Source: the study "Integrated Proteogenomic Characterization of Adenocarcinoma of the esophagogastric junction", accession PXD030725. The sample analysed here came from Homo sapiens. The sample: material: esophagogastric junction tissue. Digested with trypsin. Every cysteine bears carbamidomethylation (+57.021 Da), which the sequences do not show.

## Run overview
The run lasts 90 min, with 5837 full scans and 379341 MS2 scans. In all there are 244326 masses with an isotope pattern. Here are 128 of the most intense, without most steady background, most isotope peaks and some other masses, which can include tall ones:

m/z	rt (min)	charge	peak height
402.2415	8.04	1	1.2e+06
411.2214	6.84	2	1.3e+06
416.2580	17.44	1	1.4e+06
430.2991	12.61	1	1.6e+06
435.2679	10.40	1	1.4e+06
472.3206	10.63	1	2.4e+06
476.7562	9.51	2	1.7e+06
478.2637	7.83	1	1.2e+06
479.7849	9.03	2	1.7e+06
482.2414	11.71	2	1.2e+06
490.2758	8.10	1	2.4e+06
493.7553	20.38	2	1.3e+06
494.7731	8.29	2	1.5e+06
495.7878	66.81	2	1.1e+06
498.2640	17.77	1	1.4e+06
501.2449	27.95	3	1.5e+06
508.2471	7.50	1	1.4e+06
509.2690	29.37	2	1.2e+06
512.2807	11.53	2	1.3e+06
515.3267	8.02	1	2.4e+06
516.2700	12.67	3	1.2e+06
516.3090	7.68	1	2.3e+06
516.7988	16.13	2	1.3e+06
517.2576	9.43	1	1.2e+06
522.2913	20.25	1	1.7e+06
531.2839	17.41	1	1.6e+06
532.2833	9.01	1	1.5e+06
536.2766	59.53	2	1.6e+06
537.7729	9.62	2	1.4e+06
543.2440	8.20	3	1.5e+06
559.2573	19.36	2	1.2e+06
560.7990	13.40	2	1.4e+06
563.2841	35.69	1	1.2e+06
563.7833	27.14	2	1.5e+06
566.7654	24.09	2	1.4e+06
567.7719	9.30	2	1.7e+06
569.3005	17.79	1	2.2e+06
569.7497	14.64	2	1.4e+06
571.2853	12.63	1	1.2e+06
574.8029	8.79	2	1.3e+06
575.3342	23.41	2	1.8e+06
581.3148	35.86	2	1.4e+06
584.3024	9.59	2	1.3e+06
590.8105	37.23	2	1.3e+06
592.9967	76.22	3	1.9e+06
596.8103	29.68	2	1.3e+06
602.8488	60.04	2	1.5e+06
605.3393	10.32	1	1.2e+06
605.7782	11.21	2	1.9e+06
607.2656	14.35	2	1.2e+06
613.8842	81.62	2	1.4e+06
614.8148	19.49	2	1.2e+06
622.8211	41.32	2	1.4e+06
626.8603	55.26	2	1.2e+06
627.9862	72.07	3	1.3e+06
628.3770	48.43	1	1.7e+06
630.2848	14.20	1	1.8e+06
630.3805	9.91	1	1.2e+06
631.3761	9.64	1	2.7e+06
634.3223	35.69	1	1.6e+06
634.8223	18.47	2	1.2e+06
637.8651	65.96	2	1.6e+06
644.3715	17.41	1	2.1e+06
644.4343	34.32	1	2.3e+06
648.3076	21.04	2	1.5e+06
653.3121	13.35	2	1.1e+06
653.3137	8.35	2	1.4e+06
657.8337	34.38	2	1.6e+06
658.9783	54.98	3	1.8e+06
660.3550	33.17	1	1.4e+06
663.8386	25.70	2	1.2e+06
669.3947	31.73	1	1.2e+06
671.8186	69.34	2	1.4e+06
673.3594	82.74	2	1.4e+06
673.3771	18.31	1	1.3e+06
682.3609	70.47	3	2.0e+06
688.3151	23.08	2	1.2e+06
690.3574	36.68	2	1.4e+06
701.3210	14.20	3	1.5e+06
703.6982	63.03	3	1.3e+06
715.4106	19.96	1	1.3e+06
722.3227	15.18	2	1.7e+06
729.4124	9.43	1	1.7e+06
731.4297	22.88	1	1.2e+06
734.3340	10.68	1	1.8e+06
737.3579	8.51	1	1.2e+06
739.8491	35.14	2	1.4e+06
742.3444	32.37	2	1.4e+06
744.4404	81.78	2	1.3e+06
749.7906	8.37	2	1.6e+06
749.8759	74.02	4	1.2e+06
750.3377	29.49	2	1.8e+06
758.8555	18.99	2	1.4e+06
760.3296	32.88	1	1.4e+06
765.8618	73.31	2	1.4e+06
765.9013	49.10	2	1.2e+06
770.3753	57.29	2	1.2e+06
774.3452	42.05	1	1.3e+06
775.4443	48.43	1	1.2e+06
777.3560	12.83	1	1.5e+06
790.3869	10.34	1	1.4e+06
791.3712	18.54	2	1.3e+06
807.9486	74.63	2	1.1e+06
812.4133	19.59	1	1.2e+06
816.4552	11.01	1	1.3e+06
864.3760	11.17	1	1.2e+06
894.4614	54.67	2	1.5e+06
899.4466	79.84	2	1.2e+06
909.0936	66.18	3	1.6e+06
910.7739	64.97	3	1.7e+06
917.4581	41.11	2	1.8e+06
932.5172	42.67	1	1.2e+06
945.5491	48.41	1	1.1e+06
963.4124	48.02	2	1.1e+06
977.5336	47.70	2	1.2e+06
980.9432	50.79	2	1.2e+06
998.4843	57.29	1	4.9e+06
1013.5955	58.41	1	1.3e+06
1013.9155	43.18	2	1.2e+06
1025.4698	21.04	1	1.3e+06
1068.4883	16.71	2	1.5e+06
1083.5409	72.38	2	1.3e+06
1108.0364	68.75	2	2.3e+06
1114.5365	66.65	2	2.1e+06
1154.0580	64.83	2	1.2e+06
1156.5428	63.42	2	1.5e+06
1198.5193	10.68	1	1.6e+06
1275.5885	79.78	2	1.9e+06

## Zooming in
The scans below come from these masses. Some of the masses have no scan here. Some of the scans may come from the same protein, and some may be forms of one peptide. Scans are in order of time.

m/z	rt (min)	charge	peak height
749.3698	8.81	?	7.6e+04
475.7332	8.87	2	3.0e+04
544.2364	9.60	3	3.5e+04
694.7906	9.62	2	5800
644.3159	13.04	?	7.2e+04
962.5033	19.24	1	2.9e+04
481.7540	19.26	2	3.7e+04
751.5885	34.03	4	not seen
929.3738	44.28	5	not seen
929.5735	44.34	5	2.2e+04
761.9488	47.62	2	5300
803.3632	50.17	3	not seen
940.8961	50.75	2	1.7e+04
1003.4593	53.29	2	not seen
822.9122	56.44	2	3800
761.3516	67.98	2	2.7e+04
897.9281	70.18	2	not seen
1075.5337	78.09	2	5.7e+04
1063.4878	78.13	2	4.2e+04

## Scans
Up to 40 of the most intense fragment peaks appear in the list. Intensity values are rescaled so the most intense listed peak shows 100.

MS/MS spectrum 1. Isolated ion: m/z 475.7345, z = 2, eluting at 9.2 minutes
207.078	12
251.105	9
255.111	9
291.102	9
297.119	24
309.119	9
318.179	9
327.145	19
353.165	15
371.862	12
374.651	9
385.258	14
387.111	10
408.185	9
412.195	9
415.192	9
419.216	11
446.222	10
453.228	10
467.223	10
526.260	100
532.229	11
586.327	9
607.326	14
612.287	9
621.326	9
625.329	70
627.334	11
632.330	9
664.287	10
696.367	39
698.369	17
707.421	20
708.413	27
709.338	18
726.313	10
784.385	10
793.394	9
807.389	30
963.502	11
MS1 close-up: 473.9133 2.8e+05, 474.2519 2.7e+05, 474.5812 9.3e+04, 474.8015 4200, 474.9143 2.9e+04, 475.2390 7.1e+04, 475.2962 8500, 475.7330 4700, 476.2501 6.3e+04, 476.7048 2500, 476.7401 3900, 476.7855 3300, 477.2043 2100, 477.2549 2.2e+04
Proposed sequence: GS[Dehydrated]QAVSYTR 0.40; something else 0.60
Source protein: IgGFc-binding protein (FCGBP, Q9Y6R7), if the peptide is right
Fragment matches:
207.078	12	unassigned
251.105	9	internal SY
255.111	9	b3
291.102	9	unassigned
297.119	24	unassigned
309.119	9	b4-NH3
318.179	9	unassigned
327.145	19	unassigned
353.165	15	unassigned
371.862	12	unassigned
374.651	9	unassigned
385.258	14	unassigned
387.111	10	unassigned
408.185	9	b5-NH3
412.195	9	unassigned
415.192	9	unassigned
419.216	11	unassigned
446.222	10	unassigned
453.228	10	unassigned
467.223	10	parent-NH3++
526.260	100	y4
532.229	11	unassigned
586.327	9	unassigned
607.326	14	y5-H2O
612.287	9	unassigned
621.326	9	unassigned
625.329	70	y5
627.334	11	unassigned
632.330	9	unassigned
664.287	10	unassigned
696.367	39	y6
698.369	17	unassigned
707.421	20	unassigned
708.413	27	unassigned
709.338	18	unassigned
726.313	10	unassigned
784.385	10	unassigned
793.394	9	unassigned
807.389	30	y7-NH3
963.502	11	unassigned

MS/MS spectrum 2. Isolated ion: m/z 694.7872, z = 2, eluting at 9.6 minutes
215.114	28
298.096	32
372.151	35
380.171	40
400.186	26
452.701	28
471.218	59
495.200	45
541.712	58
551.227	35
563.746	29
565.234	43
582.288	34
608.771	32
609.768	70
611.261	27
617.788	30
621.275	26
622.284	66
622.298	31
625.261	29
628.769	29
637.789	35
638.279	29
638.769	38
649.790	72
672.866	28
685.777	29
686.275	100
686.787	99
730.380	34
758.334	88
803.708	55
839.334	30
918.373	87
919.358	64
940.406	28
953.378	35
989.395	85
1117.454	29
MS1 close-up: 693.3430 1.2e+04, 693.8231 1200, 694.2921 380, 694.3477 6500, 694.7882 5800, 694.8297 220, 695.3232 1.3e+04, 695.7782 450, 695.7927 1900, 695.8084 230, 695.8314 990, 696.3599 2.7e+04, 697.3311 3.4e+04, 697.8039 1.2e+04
Proposed sequence: DGVQACHATGCGR 0.99
Source protein: IgGFc-binding protein (FCGBP, Q9Y6R7)
Fragment matches:
215.114	28	y2-NH3
298.096	32	internal CH
372.151	35	unassigned
380.171	40	unassigned
400.186	26	b4
452.701	28	unassigned
471.218	59	b5
495.200	45	y9++
541.712	58	unassigned
551.227	35	unassigned
563.746	29	unassigned
565.234	43	unassigned
582.288	34	unassigned
608.771	32	y11++
609.768	70	unassigned
611.261	27	unassigned
617.788	30	unassigned
621.275	26	y6
622.284	66	unassigned
622.298	31	unassigned
625.261	29	unassigned
628.769	29	y12-NH3++
637.789	35	unassigned
638.279	29	unassigned
638.769	38	unassigned
649.790	72	unassigned
672.866	28	unassigned
685.777	29	parent-H2O++
686.275	100	parent-NH3++
686.787	99	unassigned
730.380	34	unassigned
758.334	88	y7
803.708	55	unassigned
839.334	30	b8
918.373	87	y8
919.358	64	unassigned
940.406	28	b9
953.378	35	unassigned
989.395	85	y9
1117.454	29	y10

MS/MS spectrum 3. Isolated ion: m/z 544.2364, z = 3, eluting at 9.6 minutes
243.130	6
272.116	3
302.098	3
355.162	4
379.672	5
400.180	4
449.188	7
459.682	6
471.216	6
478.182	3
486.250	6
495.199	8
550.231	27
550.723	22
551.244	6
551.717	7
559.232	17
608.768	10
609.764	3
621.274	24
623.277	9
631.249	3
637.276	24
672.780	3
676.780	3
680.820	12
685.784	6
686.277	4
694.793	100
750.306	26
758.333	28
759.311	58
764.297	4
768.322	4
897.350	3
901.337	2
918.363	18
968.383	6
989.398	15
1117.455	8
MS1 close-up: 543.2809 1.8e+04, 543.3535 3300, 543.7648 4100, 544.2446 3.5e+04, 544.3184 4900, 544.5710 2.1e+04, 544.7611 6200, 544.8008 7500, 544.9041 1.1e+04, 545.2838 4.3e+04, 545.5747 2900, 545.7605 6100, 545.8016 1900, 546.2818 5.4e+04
Compared with scan 2, this peptide measures about 242.13 Da heavier. Shared peaks include that scan's y6, y7, y8, y9, y9++, y10 and y11++.
Proposed sequence: LEDGVQACHATGCGR 0.99
Source protein: IgGFc-binding protein (FCGBP, Q9Y6R7)
Fragment matches:
243.130	6	b2
272.116	3	unassigned
302.098	3	internal EDG
355.162	4	unassigned
379.672	5	y7++
400.180	4	internal DGVQ
449.188	7	y4
459.682	6	y8++
471.216	6	unassigned
478.182	3	unassigned
486.250	6	unassigned
495.199	8	y9++
550.231	27	y5
550.723	22	y10-NH3++
551.244	6	unassigned
551.717	7	unassigned
559.232	17	y10++
608.768	10	y11++
609.764	3	unassigned
621.274	24	y6
623.277	9	unassigned
631.249	3	unassigned
637.276	24	y12++
672.780	3	unassigned
676.780	3	unassigned
680.820	12	unassigned
685.784	6	y13-H2O++
686.277	4	y13-NH3++
694.793	100	y13++
750.306	26	y14-H2O++
758.333	28	y7
759.311	58	y14++
764.297	4	unassigned
768.322	4	unassigned
897.350	3	unassigned
901.337	2	y8-NH3
918.363	18	y8
968.383	6	unassigned
989.398	15	y9
1117.455	8	y10

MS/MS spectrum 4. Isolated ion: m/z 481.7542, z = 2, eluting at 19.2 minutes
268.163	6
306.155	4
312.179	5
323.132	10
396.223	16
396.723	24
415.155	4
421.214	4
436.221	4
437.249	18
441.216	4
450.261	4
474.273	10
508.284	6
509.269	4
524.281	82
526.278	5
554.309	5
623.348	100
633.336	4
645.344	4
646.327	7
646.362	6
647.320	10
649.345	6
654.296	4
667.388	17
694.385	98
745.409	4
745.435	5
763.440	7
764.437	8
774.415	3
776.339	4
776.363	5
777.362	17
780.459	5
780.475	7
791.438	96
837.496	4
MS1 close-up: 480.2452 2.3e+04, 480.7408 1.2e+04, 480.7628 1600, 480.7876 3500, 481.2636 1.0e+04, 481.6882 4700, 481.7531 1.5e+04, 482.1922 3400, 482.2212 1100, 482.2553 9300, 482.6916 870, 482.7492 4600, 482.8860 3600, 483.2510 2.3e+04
Proposed sequence: GNPAVSYVR 0.99
Source protein: IgGFc-binding protein (FCGBP, Q9Y6R7)
Fragment matches:
268.163	6	internal PAV
306.155	4	unassigned
312.179	5	y5++
323.132	10	b4-NH3
396.223	16	y7++
396.723	24	unassigned
415.155	4	unassigned
421.214	4	b5-H2O
436.221	4	unassigned
437.249	18	y3
441.216	4	unassigned
450.261	4	unassigned
474.273	10	unassigned
508.284	6	unassigned
509.269	4	unassigned
524.281	82	y4
526.278	5	unassigned
554.309	5	unassigned
623.348	100	y5
633.336	4	unassigned
645.344	4	unassigned
646.327	7	unassigned
646.362	6	unassigned
647.320	10	unassigned
649.345	6	unassigned
654.296	4	unassigned
667.388	17	unassigned
694.385	98	y6
745.409	4	unassigned
745.435	5	unassigned
763.440	7	unassigned
764.437	8	unassigned
774.415	3	y7-NH3
776.339	4	unassigned
776.363	5	unassigned
777.362	17	unassigned
780.459	5	unassigned
780.475	7	unassigned
791.438	96	y7
837.496	4	unassigned

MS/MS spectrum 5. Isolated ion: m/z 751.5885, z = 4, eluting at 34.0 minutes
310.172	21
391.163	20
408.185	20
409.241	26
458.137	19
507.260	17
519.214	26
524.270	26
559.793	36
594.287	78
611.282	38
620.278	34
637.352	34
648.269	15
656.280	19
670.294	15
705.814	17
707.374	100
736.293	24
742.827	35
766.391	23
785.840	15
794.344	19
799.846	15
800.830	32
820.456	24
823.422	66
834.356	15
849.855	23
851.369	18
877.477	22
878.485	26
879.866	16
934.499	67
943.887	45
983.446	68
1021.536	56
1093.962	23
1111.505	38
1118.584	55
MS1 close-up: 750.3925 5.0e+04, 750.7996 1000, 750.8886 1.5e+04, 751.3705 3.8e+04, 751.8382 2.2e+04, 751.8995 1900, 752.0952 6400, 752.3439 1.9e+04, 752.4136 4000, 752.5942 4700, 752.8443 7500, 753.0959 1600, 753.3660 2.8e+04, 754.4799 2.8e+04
Proposed sequence: GMVCQEHSCKP[Oxidation]GQVCQ[Ammonia-loss]PSGGILSCVTK 0.15; GM[Oxidation]VCQEHSCKPGQVCQ[Ammonia-loss]PSGGILSCVTK 0.05; GM[Oxidation]VCQ[Ammonia-loss]EHSCKPGQVCQPSGGILSCVTK 0.05; GM[Oxidation]VCQEHSCKPGQ[Ammonia-loss]VCQPSGGILSCVTK 0.05; something else 0.70
Source protein: IgGFc-binding protein (FCGBP, Q9Y6R7), if the peptide is right
Fragment matches (best match):
310.172	21	unassigned
391.163	20	unassigned
408.185	20	unassigned
409.241	26	unassigned
458.137	19	unassigned
507.260	17	y4
519.214	26	unassigned
524.270	26	unassigned
559.793	36	y11++
594.287	78	y5
611.282	38	unassigned
620.278	34	unassigned
637.352	34	unassigned
648.269	15	unassigned
656.280	19	unassigned
670.294	15	unassigned
705.814	17	unassigned
707.374	100	y6
736.293	24	unassigned
742.827	35	unassigned
766.391	23	unassigned
785.840	15	unassigned
794.344	19	unassigned
799.846	15	unassigned
800.830	32	unassigned
820.456	24	y7
823.422	66	unassigned
834.356	15	unassigned
849.855	23	unassigned
851.369	18	unassigned
877.477	22	y8
878.485	26	unassigned
879.866	16	unassigned
934.499	67	y9
943.887	45	unassigned
983.446	68	unassigned
1021.536	56	y10
1093.962	23	unassigned
1111.505	38	unassigned
1118.584	55	y11

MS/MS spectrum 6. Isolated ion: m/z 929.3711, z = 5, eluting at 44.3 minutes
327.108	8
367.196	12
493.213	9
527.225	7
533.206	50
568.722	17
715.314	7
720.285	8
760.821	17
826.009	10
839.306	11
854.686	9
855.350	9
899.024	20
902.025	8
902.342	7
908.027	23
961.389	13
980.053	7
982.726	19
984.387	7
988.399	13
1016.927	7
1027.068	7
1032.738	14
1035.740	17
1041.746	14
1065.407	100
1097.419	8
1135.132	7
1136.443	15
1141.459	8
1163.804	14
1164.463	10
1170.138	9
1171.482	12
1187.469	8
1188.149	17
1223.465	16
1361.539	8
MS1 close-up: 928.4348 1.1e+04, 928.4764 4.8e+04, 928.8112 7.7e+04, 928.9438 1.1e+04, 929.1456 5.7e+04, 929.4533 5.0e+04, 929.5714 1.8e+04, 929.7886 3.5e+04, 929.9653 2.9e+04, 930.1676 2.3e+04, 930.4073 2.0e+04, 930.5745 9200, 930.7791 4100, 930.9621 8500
Proposed sequence: RPDFCPFQCPAHSHYELCGDSCPGSCPSLSAPEGCESACR 0.60; something else 0.40
Source protein: IgGFc-binding protein (FCGBP, Q9Y6R7), if the peptide is right
Fragment matches:
327.108	8	unassigned
367.196	12	unassigned
493.213	9	y4
527.225	7	unassigned
533.206	50	y9++
568.722	17	y10++
715.314	7	unassigned
720.285	8	unassigned
760.821	17	y14++
826.009	10	unassigned
839.306	11	y7
854.686	9	b21+++
855.350	9	unassigned
899.024	20	unassigned
902.025	8	unassigned
902.342	7	unassigned
908.027	23	b22+++
961.389	13	y18++
980.053	7	unassigned
982.726	19	unassigned
984.387	7	unassigned
988.399	13	b25+++
1016.927	7	unassigned
1027.068	7	unassigned
1032.738	14	unassigned
1035.740	17	unassigned
1041.746	14	b26+++
1065.407	100	y9
1097.419	8	unassigned
1135.132	7	unassigned
1136.443	15	y10
1141.459	8	unassigned
1163.804	14	unassigned
1164.463	10	unassigned
1170.138	9	unassigned
1171.482	12	b19-H2O++
1187.469	8	unassigned
1188.149	17	unassigned
1223.465	16	y11
1361.539	8	b22++

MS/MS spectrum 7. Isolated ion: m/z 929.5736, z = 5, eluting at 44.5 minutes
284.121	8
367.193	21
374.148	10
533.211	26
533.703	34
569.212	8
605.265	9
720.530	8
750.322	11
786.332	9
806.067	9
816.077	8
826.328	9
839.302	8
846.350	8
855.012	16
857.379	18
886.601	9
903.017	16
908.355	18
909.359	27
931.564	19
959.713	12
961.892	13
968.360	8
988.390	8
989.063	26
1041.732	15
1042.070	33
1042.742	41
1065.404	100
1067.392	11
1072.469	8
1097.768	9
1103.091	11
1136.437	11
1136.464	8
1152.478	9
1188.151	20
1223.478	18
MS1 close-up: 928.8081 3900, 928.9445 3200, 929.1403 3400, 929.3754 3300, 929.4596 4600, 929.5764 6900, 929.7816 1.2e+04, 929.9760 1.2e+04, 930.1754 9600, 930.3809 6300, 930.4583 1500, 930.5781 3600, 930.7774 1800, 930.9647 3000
Proposed sequence: RPDFCPFQ[Deamidated]CPAHSHYELCGDSCPGSCPSLSAPEGCESACR 0.20; R[Deamidated]PDFCPFQCPAHSHYELCGDSCPGSCPSLSAPEGCESACR 0.10; RPDFCPFQCPAHSHYELCGDSCPGSCPSLSAPEGCESACR selected as M+1 0.10; something else 0.60
Source protein: IgGFc-binding protein (FCGBP, Q9Y6R7), if the peptide is right
Fragment matches (best match):
284.121	8	unassigned
367.193	21	unassigned
374.148	10	unassigned
533.211	26	y9++
533.703	34	unassigned
569.212	8	unassigned
605.265	9	unassigned
720.530	8	unassigned
750.322	11	unassigned
786.332	9	unassigned
806.067	9	unassigned
816.077	8	unassigned
826.328	9	unassigned
839.302	8	y7
846.350	8	unassigned
855.012	16	b21+++
857.379	18	unassigned
886.601	9	unassigned
903.017	16	unassigned
908.355	18	b22+++
909.359	27	unassigned
931.564	19	unassigned
959.713	12	b24+++
961.892	13	unassigned
968.360	8	y8
988.390	8	unassigned
989.063	26	unassigned
1041.732	15	unassigned
1042.070	33	b26+++
1042.742	41	unassigned
1065.404	100	y9
1067.392	11	unassigned
1072.469	8	b17++
1097.768	9	unassigned
1103.091	11	unassigned
1136.437	11	y10
1136.464	8	unassigned
1152.478	9	b18++
1188.151	20	unassigned
1223.478	18	y11

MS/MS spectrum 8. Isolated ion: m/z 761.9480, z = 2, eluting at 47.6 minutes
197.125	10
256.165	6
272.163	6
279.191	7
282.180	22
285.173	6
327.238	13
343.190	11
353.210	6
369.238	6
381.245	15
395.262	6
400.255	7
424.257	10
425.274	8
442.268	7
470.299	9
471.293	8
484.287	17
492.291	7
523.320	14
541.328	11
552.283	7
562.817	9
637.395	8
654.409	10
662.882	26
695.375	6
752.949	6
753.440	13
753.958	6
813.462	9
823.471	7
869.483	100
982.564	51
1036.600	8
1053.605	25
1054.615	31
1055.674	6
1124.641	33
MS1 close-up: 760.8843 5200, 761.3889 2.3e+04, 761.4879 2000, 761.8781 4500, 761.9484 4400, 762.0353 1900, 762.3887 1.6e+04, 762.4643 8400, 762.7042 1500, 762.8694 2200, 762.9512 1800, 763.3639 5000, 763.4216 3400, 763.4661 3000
Proposed sequence: VVTVAALGTNISIHK 0.90
Source protein: IgGFc-binding protein (FCGBP, Q9Y6R7)
Fragment matches:
197.125	10	unassigned
256.165	6	internal AAL
272.163	6	unassigned
279.191	7	unassigned
282.180	22	b3-H2O
285.173	6	unassigned
327.238	13	unassigned
343.190	11	unassigned
353.210	6	unassigned
369.238	6	unassigned
381.245	15	b4-H2O
395.262	6	unassigned
400.255	7	unassigned
424.257	10	unassigned
425.274	8	unassigned
442.268	7	unassigned
470.299	9	b5
471.293	8	unassigned
484.287	17	y4
492.291	7	unassigned
523.320	14	b6-H2O
541.328	11	b6
552.283	7	unassigned
562.817	9	y11++
637.395	8	unassigned
654.409	10	b7
662.882	26	y13++
695.375	6	unassigned
752.949	6	parent-H2O++
753.440	13	parent-NH3++
753.958	6	unassigned
813.462	9	unassigned
823.471	7	unassigned
869.483	100	y8
982.564	51	y9
1036.600	8	unassigned
1053.605	25	y10
1054.615	31	y10 iso1
1055.674	6	unassigned
1124.641	33	y11

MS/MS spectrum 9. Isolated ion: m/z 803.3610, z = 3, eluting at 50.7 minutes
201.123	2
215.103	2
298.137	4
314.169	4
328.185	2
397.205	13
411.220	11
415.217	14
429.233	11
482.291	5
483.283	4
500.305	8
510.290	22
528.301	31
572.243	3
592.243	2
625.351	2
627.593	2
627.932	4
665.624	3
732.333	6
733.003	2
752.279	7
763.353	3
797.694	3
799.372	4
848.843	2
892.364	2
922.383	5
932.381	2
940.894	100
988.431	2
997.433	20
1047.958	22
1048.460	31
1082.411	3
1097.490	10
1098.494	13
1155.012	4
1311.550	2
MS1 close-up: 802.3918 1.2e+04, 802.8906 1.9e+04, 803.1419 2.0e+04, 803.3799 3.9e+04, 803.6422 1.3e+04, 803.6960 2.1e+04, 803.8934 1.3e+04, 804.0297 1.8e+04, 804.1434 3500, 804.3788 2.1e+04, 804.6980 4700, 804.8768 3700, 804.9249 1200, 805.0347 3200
Proposed sequence: VDVTLPSSYHGAVCGLCGNMDR 0.99
Source protein: IgGFc-binding protein (FCGBP, Q9Y6R7)
Fragment matches:
201.123	2	internal VT
215.103	2	b2
298.137	4	unassigned
314.169	4	b3
328.185	2	unassigned
397.205	13	b4-H2O
411.220	11	unassigned
415.217	14	b4
429.233	11	internal DVTL
482.291	5	unassigned
483.283	4	unassigned
500.305	8	a5
510.290	22	b5-H2O
528.301	31	b5
572.243	3	internal PSSYH
592.243	2	y5
625.351	2	b6
627.593	2	unassigned
627.932	4	unassigned
665.624	3	unassigned
732.333	6	unassigned
733.003	2	unassigned
752.279	7	y6
763.353	3	b15-H2O++
797.694	3	unassigned
799.372	4	unassigned
848.843	2	y15++
892.364	2	y16++
922.383	5	y8
932.381	2	y17-NH3++
940.894	100	y17++
988.431	2	y18-H2O++
997.433	20	y18++
1047.958	22	y19++
1048.460	31	y19++ iso1
1082.411	3	y9
1097.490	10	y20++
1098.494	13	unassigned
1155.012	4	y21++
1311.550	2	unassigned

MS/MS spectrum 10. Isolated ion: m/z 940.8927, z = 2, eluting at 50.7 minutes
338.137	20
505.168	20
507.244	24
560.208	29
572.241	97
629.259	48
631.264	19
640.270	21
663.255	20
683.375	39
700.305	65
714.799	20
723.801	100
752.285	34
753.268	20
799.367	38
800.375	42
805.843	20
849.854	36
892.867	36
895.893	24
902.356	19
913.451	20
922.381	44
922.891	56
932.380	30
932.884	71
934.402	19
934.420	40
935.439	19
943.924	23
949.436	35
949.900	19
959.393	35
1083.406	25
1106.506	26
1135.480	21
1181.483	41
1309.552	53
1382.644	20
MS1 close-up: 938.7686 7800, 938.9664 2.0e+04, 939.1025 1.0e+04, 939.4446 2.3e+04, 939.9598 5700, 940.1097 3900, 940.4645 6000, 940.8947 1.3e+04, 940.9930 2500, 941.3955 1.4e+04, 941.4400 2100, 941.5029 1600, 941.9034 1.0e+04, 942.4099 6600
Proposed sequence: PSSYHGAVCGLCGNMDR 0.90
Source protein: IgGFc-binding protein (FCGBP, Q9Y6R7)
Fragment matches:
338.137	20	unassigned
505.168	20	unassigned
507.244	24	unassigned
560.208	29	unassigned
572.241	97	b5
629.259	48	b6
631.264	19	unassigned
640.270	21	unassigned
663.255	20	unassigned
683.375	39	unassigned
700.305	65	b7
714.799	20	y13-H2O++
723.801	100	y13++
752.285	34	y6
753.268	20	unassigned
799.367	38	b8
800.375	42	unassigned
805.843	20	unassigned
849.854	36	unassigned
892.867	36	unassigned
895.893	24	unassigned
902.356	19	unassigned
913.451	20	unassigned
922.381	44	y8
922.891	56	unassigned
932.380	30	parent-NH3++
932.884	71	unassigned
934.402	19	unassigned
934.420	40	unassigned
935.439	19	unassigned
943.924	23	unassigned
949.436	35	unassigned
949.900	19	unassigned
959.393	35	b9
1083.406	25	unassigned
1106.506	26	unassigned
1135.480	21	unassigned
1181.483	41	y10
1309.552	53	y12
1382.644	20	unassigned

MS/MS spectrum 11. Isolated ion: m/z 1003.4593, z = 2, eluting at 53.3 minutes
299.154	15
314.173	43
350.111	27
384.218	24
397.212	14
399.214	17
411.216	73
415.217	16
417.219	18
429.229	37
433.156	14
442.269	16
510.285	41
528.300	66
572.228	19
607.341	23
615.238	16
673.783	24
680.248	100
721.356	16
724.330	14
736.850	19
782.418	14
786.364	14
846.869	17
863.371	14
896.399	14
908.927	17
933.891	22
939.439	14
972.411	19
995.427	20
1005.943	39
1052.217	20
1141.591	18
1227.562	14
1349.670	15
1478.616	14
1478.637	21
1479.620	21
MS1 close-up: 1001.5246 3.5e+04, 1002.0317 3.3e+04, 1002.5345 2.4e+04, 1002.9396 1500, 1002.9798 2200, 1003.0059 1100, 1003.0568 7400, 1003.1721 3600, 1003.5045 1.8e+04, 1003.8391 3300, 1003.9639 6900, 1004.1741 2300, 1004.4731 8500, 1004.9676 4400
Against scan 9, this peptide measures about 402.16 Da lighter. Shared peaks include that scan's b3, b4 and b5. Shifted by that mass, divided by the ion's charge: scan 9's y9 to 680.248 (y6 here), y19++ to 846.869 (y16++ here), y20++ to 896.399 (y17++ here).
Proposed sequence: VDVTLPSSYHGAVCGLCGN 0.85; something else 0.15
Source protein: IgGFc-binding protein (FCGBP, Q9Y6R7)
Fragment matches:
299.154	15	unassigned
314.173	43	b3
350.111	27	y3
384.218	24	unassigned
397.212	14	b4-H2O
399.214	17	unassigned
411.216	73	unassigned
415.217	16	b4
417.219	18	unassigned
429.229	37	internal DVTL
433.156	14	unassigned
442.269	16	unassigned
510.285	41	b5-H2O
528.300	66	b5
572.228	19	unassigned
607.341	23	b6-H2O
615.238	16	unassigned
673.783	24	unassigned
680.248	100	y6
721.356	16	unassigned
724.330	14	unassigned
736.850	19	unassigned
782.418	14	unassigned
786.364	14	unassigned
846.869	17	y16++
863.371	14	unassigned
896.399	14	y17++
908.927	17	b17++
933.891	22	unassigned
939.439	14	unassigned
972.411	19	unassigned
995.427	20	unassigned
1005.943	39	unassigned
1052.217	20	unassigned
1141.591	18	unassigned
1227.562	14	unassigned
1349.670	15	unassigned
1478.616	14	y14
1478.637	21	unassigned
1479.620	21	y14 iso1

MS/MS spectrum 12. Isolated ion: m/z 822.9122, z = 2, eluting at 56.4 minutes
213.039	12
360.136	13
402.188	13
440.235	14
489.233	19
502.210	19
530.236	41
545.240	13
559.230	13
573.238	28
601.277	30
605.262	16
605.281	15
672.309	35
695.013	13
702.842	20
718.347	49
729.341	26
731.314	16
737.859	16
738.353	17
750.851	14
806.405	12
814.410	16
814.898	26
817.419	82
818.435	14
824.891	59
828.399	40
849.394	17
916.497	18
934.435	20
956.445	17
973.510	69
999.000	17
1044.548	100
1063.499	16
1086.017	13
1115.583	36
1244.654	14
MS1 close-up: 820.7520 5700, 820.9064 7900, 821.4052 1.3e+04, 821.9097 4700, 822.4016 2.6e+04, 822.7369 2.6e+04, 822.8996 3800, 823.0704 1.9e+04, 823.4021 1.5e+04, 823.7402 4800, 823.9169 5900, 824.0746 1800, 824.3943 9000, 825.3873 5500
Proposed sequence: VAACQAAGVVIEDWR 0.99
Source protein: IgGFc-binding protein (FCGBP, Q9Y6R7)
Fragment matches:
213.039	12	unassigned
360.136	13	internal ACQ
402.188	13	b4
440.235	14	unassigned
489.233	19	unassigned
502.210	19	unassigned
530.236	41	b5
545.240	13	unassigned
559.230	13	unassigned
573.238	28	unassigned
601.277	30	b6
605.262	16	y4
605.281	15	unassigned
672.309	35	b7
695.013	13	unassigned
702.842	20	unassigned
718.347	49	y5
729.341	26	b8
731.314	16	unassigned
737.859	16	y13++
738.353	17	unassigned
750.851	14	unassigned
806.405	12	unassigned
814.410	16	parent-NH3++
814.898	26	unassigned
817.419	82	y6
818.435	14	unassigned
824.891	59	unassigned
828.399	40	b9
849.394	17	unassigned
916.497	18	y7
934.435	20	unassigned
956.445	17	unassigned
973.510	69	y8
999.000	17	unassigned
1044.548	100	y9
1063.499	16	unassigned
1086.017	13	unassigned
1115.583	36	y10
1244.654	14	unassigned

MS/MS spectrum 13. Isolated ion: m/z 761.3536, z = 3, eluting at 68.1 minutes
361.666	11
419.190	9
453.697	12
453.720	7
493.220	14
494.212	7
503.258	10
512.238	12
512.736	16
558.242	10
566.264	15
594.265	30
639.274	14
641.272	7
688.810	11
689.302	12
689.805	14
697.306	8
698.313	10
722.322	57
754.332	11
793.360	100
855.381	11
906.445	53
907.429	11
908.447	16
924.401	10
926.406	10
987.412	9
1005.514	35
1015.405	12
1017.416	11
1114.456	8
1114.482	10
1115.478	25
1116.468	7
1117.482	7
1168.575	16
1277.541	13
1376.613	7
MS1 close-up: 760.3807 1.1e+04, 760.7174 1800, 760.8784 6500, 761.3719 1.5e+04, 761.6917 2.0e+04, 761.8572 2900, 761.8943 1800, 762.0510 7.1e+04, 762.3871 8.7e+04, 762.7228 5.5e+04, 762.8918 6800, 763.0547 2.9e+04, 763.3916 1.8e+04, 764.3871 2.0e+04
Proposed sequence: RFDFMGTCVYVLAQTCGTR 0.99
Source protein: IgGFc-binding protein (FCGBP, Q9Y6R7)
Fragment matches:
361.666	11	y6++
419.190	9	b7-H2O++
453.697	12	unassigned
453.720	7	y8++
493.220	14	y4
494.212	7	unassigned
503.258	10	y9++
512.238	12	unassigned
512.736	16	unassigned
558.242	10	unassigned
566.264	15	b4
594.265	30	y5
639.274	14	b10++
641.272	7	unassigned
688.810	11	b11++
689.302	12	unassigned
689.805	14	unassigned
697.306	8	b5
698.313	10	unassigned
722.322	57	y6
754.332	11	b6
793.360	100	y7
855.381	11	b7
906.445	53	y8
907.429	11	unassigned
908.447	16	unassigned
924.401	10	unassigned
926.406	10	unassigned
987.412	9	a8
1005.514	35	y9
1015.405	12	b8
1017.416	11	unassigned
1114.456	8	unassigned
1114.482	10	b9
1115.478	25	unassigned
1116.468	7	unassigned
1117.482	7	unassigned
1168.575	16	y10
1277.541	13	b10
1376.613	7	b11

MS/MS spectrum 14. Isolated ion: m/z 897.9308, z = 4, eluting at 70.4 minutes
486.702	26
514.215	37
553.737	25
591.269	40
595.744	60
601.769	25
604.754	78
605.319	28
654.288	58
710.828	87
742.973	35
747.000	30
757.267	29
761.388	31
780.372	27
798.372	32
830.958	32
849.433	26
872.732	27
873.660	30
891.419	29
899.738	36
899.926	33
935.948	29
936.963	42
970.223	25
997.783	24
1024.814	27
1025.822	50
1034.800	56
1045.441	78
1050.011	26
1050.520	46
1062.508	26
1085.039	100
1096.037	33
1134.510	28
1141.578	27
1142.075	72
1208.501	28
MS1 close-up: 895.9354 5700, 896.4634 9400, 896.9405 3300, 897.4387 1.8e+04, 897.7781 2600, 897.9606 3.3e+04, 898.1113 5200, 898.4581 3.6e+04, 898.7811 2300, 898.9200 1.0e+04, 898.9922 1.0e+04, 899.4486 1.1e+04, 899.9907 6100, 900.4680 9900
Proposed sequence: no reliable match

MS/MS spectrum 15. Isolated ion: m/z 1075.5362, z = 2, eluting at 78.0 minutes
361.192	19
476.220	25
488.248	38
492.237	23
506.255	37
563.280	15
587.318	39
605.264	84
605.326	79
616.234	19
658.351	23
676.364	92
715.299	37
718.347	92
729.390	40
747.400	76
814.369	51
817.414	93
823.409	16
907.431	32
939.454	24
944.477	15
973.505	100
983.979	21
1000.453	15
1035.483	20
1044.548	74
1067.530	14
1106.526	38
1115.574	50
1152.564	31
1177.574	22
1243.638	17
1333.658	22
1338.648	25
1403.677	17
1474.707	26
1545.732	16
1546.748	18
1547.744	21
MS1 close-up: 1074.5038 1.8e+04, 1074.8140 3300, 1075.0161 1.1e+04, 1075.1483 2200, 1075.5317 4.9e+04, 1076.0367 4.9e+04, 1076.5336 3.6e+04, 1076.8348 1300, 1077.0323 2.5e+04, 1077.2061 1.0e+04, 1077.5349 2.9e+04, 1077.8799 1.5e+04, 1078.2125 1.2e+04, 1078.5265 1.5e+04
Relative to scan 12, this peptide measures about 505.25 Da heavier. Shared peaks include that scan's y4, y5, y6, y8, y9 and y10. Shifted by that mass: scan 12's b4 to 907.431 (b9 here), b5 to 1035.483 (b10 here), b6 to 1106.526 (b11 here), b7 to 1177.574 (b12 here), b9 to 1333.658 (b14 here).
Proposed sequence: ALASYVAACQAAGVVIEDWR 0.99
Source protein: IgGFc-binding protein (FCGBP, Q9Y6R7)
Fragment matches:
361.192	19	y2
476.220	25	y3
488.248	38	b5-H2O
492.237	23	unassigned
506.255	37	b5
563.280	15	unassigned
587.318	39	b6-H2O
605.264	84	y4
605.326	79	b6
616.234	19	unassigned
658.351	23	b7-H2O
676.364	92	b7
715.299	37	unassigned
718.347	92	y5
729.390	40	b8-H2O
747.400	76	b8
814.369	51	unassigned
817.414	93	y6
823.409	16	unassigned
907.431	32	b9
939.454	24	y17-NH3++
944.477	15	unassigned
973.505	100	y8
983.979	21	unassigned
1000.453	15	unassigned
1035.483	20	b10
1044.548	74	y9
1067.530	14	unassigned
1106.526	38	b11
1115.574	50	y10
1152.564	31	unassigned
1177.574	22	b12
1243.638	17	y11
1333.658	22	b14
1338.648	25	unassigned
1403.677	17	y12
1474.707	26	y13
1545.732	16	y14
1546.748	18	y14 iso1
1547.744	21	y14 iso2

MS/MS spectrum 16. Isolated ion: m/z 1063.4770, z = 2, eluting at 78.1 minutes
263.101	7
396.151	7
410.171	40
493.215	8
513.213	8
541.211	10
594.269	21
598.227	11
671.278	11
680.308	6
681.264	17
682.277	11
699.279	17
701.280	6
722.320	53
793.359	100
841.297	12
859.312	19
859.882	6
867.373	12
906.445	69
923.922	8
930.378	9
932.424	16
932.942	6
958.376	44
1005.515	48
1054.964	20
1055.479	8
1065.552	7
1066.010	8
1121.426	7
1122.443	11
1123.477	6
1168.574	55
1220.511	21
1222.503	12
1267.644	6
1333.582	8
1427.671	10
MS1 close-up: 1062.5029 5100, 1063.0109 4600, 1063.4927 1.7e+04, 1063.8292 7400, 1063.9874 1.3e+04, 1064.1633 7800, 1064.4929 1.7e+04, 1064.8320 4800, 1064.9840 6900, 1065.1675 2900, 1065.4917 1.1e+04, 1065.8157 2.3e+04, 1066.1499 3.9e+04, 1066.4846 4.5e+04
Compared with scan 13, this peptide measures about 156.10 Da lighter. Recurring here: that scan's y4, y5, y6, y7, y8, y9 and y10. Moved by the same mass: scan 13's b4 to 410.171 (b3 here), b5 to 541.211 (b4 here), b6 to 598.227 (b5 here), b7 to 699.279 (b6 here), b8 to 859.312 (b7 here).
Proposed sequence: FDFMGTCVYVLAQTCGTR 0.99
Source protein: IgGFc-binding protein (FCGBP, Q9Y6R7)
Fragment matches:
263.101	7	b2
396.151	7	unassigned
410.171	40	b3
493.215	8	y4
513.213	8	a4
541.211	10	b4
594.269	21	y5
598.227	11	b5
671.278	11	unassigned
680.308	6	unassigned
681.264	17	b6-H2O
682.277	11	unassigned
699.279	17	b6
701.280	6	unassigned
722.320	53	y6
793.359	100	y7
841.297	12	b7-H2O
859.312	19	b7
859.882	6	unassigned
867.373	12	unassigned
906.445	69	y8
923.922	8	y16-NH3++
930.378	9	a8
932.424	16	y16++
932.942	6	unassigned
958.376	44	b8
1005.515	48	y9
1054.964	20	parent-NH3++
1055.479	8	unassigned
1065.552	7	unassigned
1066.010	8	unassigned
1121.426	7	b9
1122.443	11	unassigned
1123.477	6	unassigned
1168.574	55	y10
1220.511	21	b10
1222.503	12	unassigned
1267.644	6	y11
1333.582	8	b11
1427.671	10	y12

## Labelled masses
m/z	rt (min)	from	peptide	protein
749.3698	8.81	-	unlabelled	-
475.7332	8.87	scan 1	GS[Dehydrated]QAVSYTR (only a guess)	FCGBP, if the peptide is right
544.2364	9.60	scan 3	LEDGVQACHATGCGR	FCGBP
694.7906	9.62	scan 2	DGVQACHATGCGR	FCGBP
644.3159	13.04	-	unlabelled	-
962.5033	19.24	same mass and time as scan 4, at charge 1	GNPAVSYVR	FCGBP
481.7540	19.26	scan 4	GNPAVSYVR	FCGBP
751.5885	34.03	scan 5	GMVCQEHSCKP[Oxidation]GQVCQ[Ammonia-loss]PSGGILSCVTK (only a guess)	FCGBP, if the peptide is right
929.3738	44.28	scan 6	RPDFCPFQCPAHSHYELCGDSCPGSCPSLSAPEGCESACR (uncertain)	FCGBP, if the peptide is right
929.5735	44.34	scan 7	RPDFCPFQ[Deamidated]CPAHSHYELCGDSCPGSCPSLSAPEGCESACR (only a guess)	FCGBP, if the peptide is right
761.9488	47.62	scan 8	VVTVAALGTNISIHK	FCGBP
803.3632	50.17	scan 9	VDVTLPSSYHGAVCGLCGNMDR	FCGBP
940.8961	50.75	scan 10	PSSYHGAVCGLCGNMDR	FCGBP
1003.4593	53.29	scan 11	VDVTLPSSYHGAVCGLCGN	FCGBP
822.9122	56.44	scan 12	VAACQAAGVVIEDWR	FCGBP
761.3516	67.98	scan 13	RFDFMGTCVYVLAQTCGTR	FCGBP
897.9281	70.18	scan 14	unlabelled	-
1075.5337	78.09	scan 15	ALASYVAACQAAGVVIEDWR	FCGBP
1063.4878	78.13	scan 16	FDFMGTCVYVLAQTCGTR	FCGBP

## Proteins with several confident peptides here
- Scans 2, 3, 4, 8, 9, 10, 11, 12, 13, 15 and 16: 11 peptides of IgGFc-binding protein (FCGBP, Q9Y6R7). These scans cover residues 1267-1285, 1725-1748, 1799-1820, 1922-1941 and 4841-4855 of its 5405 residues. Scans 1, 5, 6 and 7 may belong here too.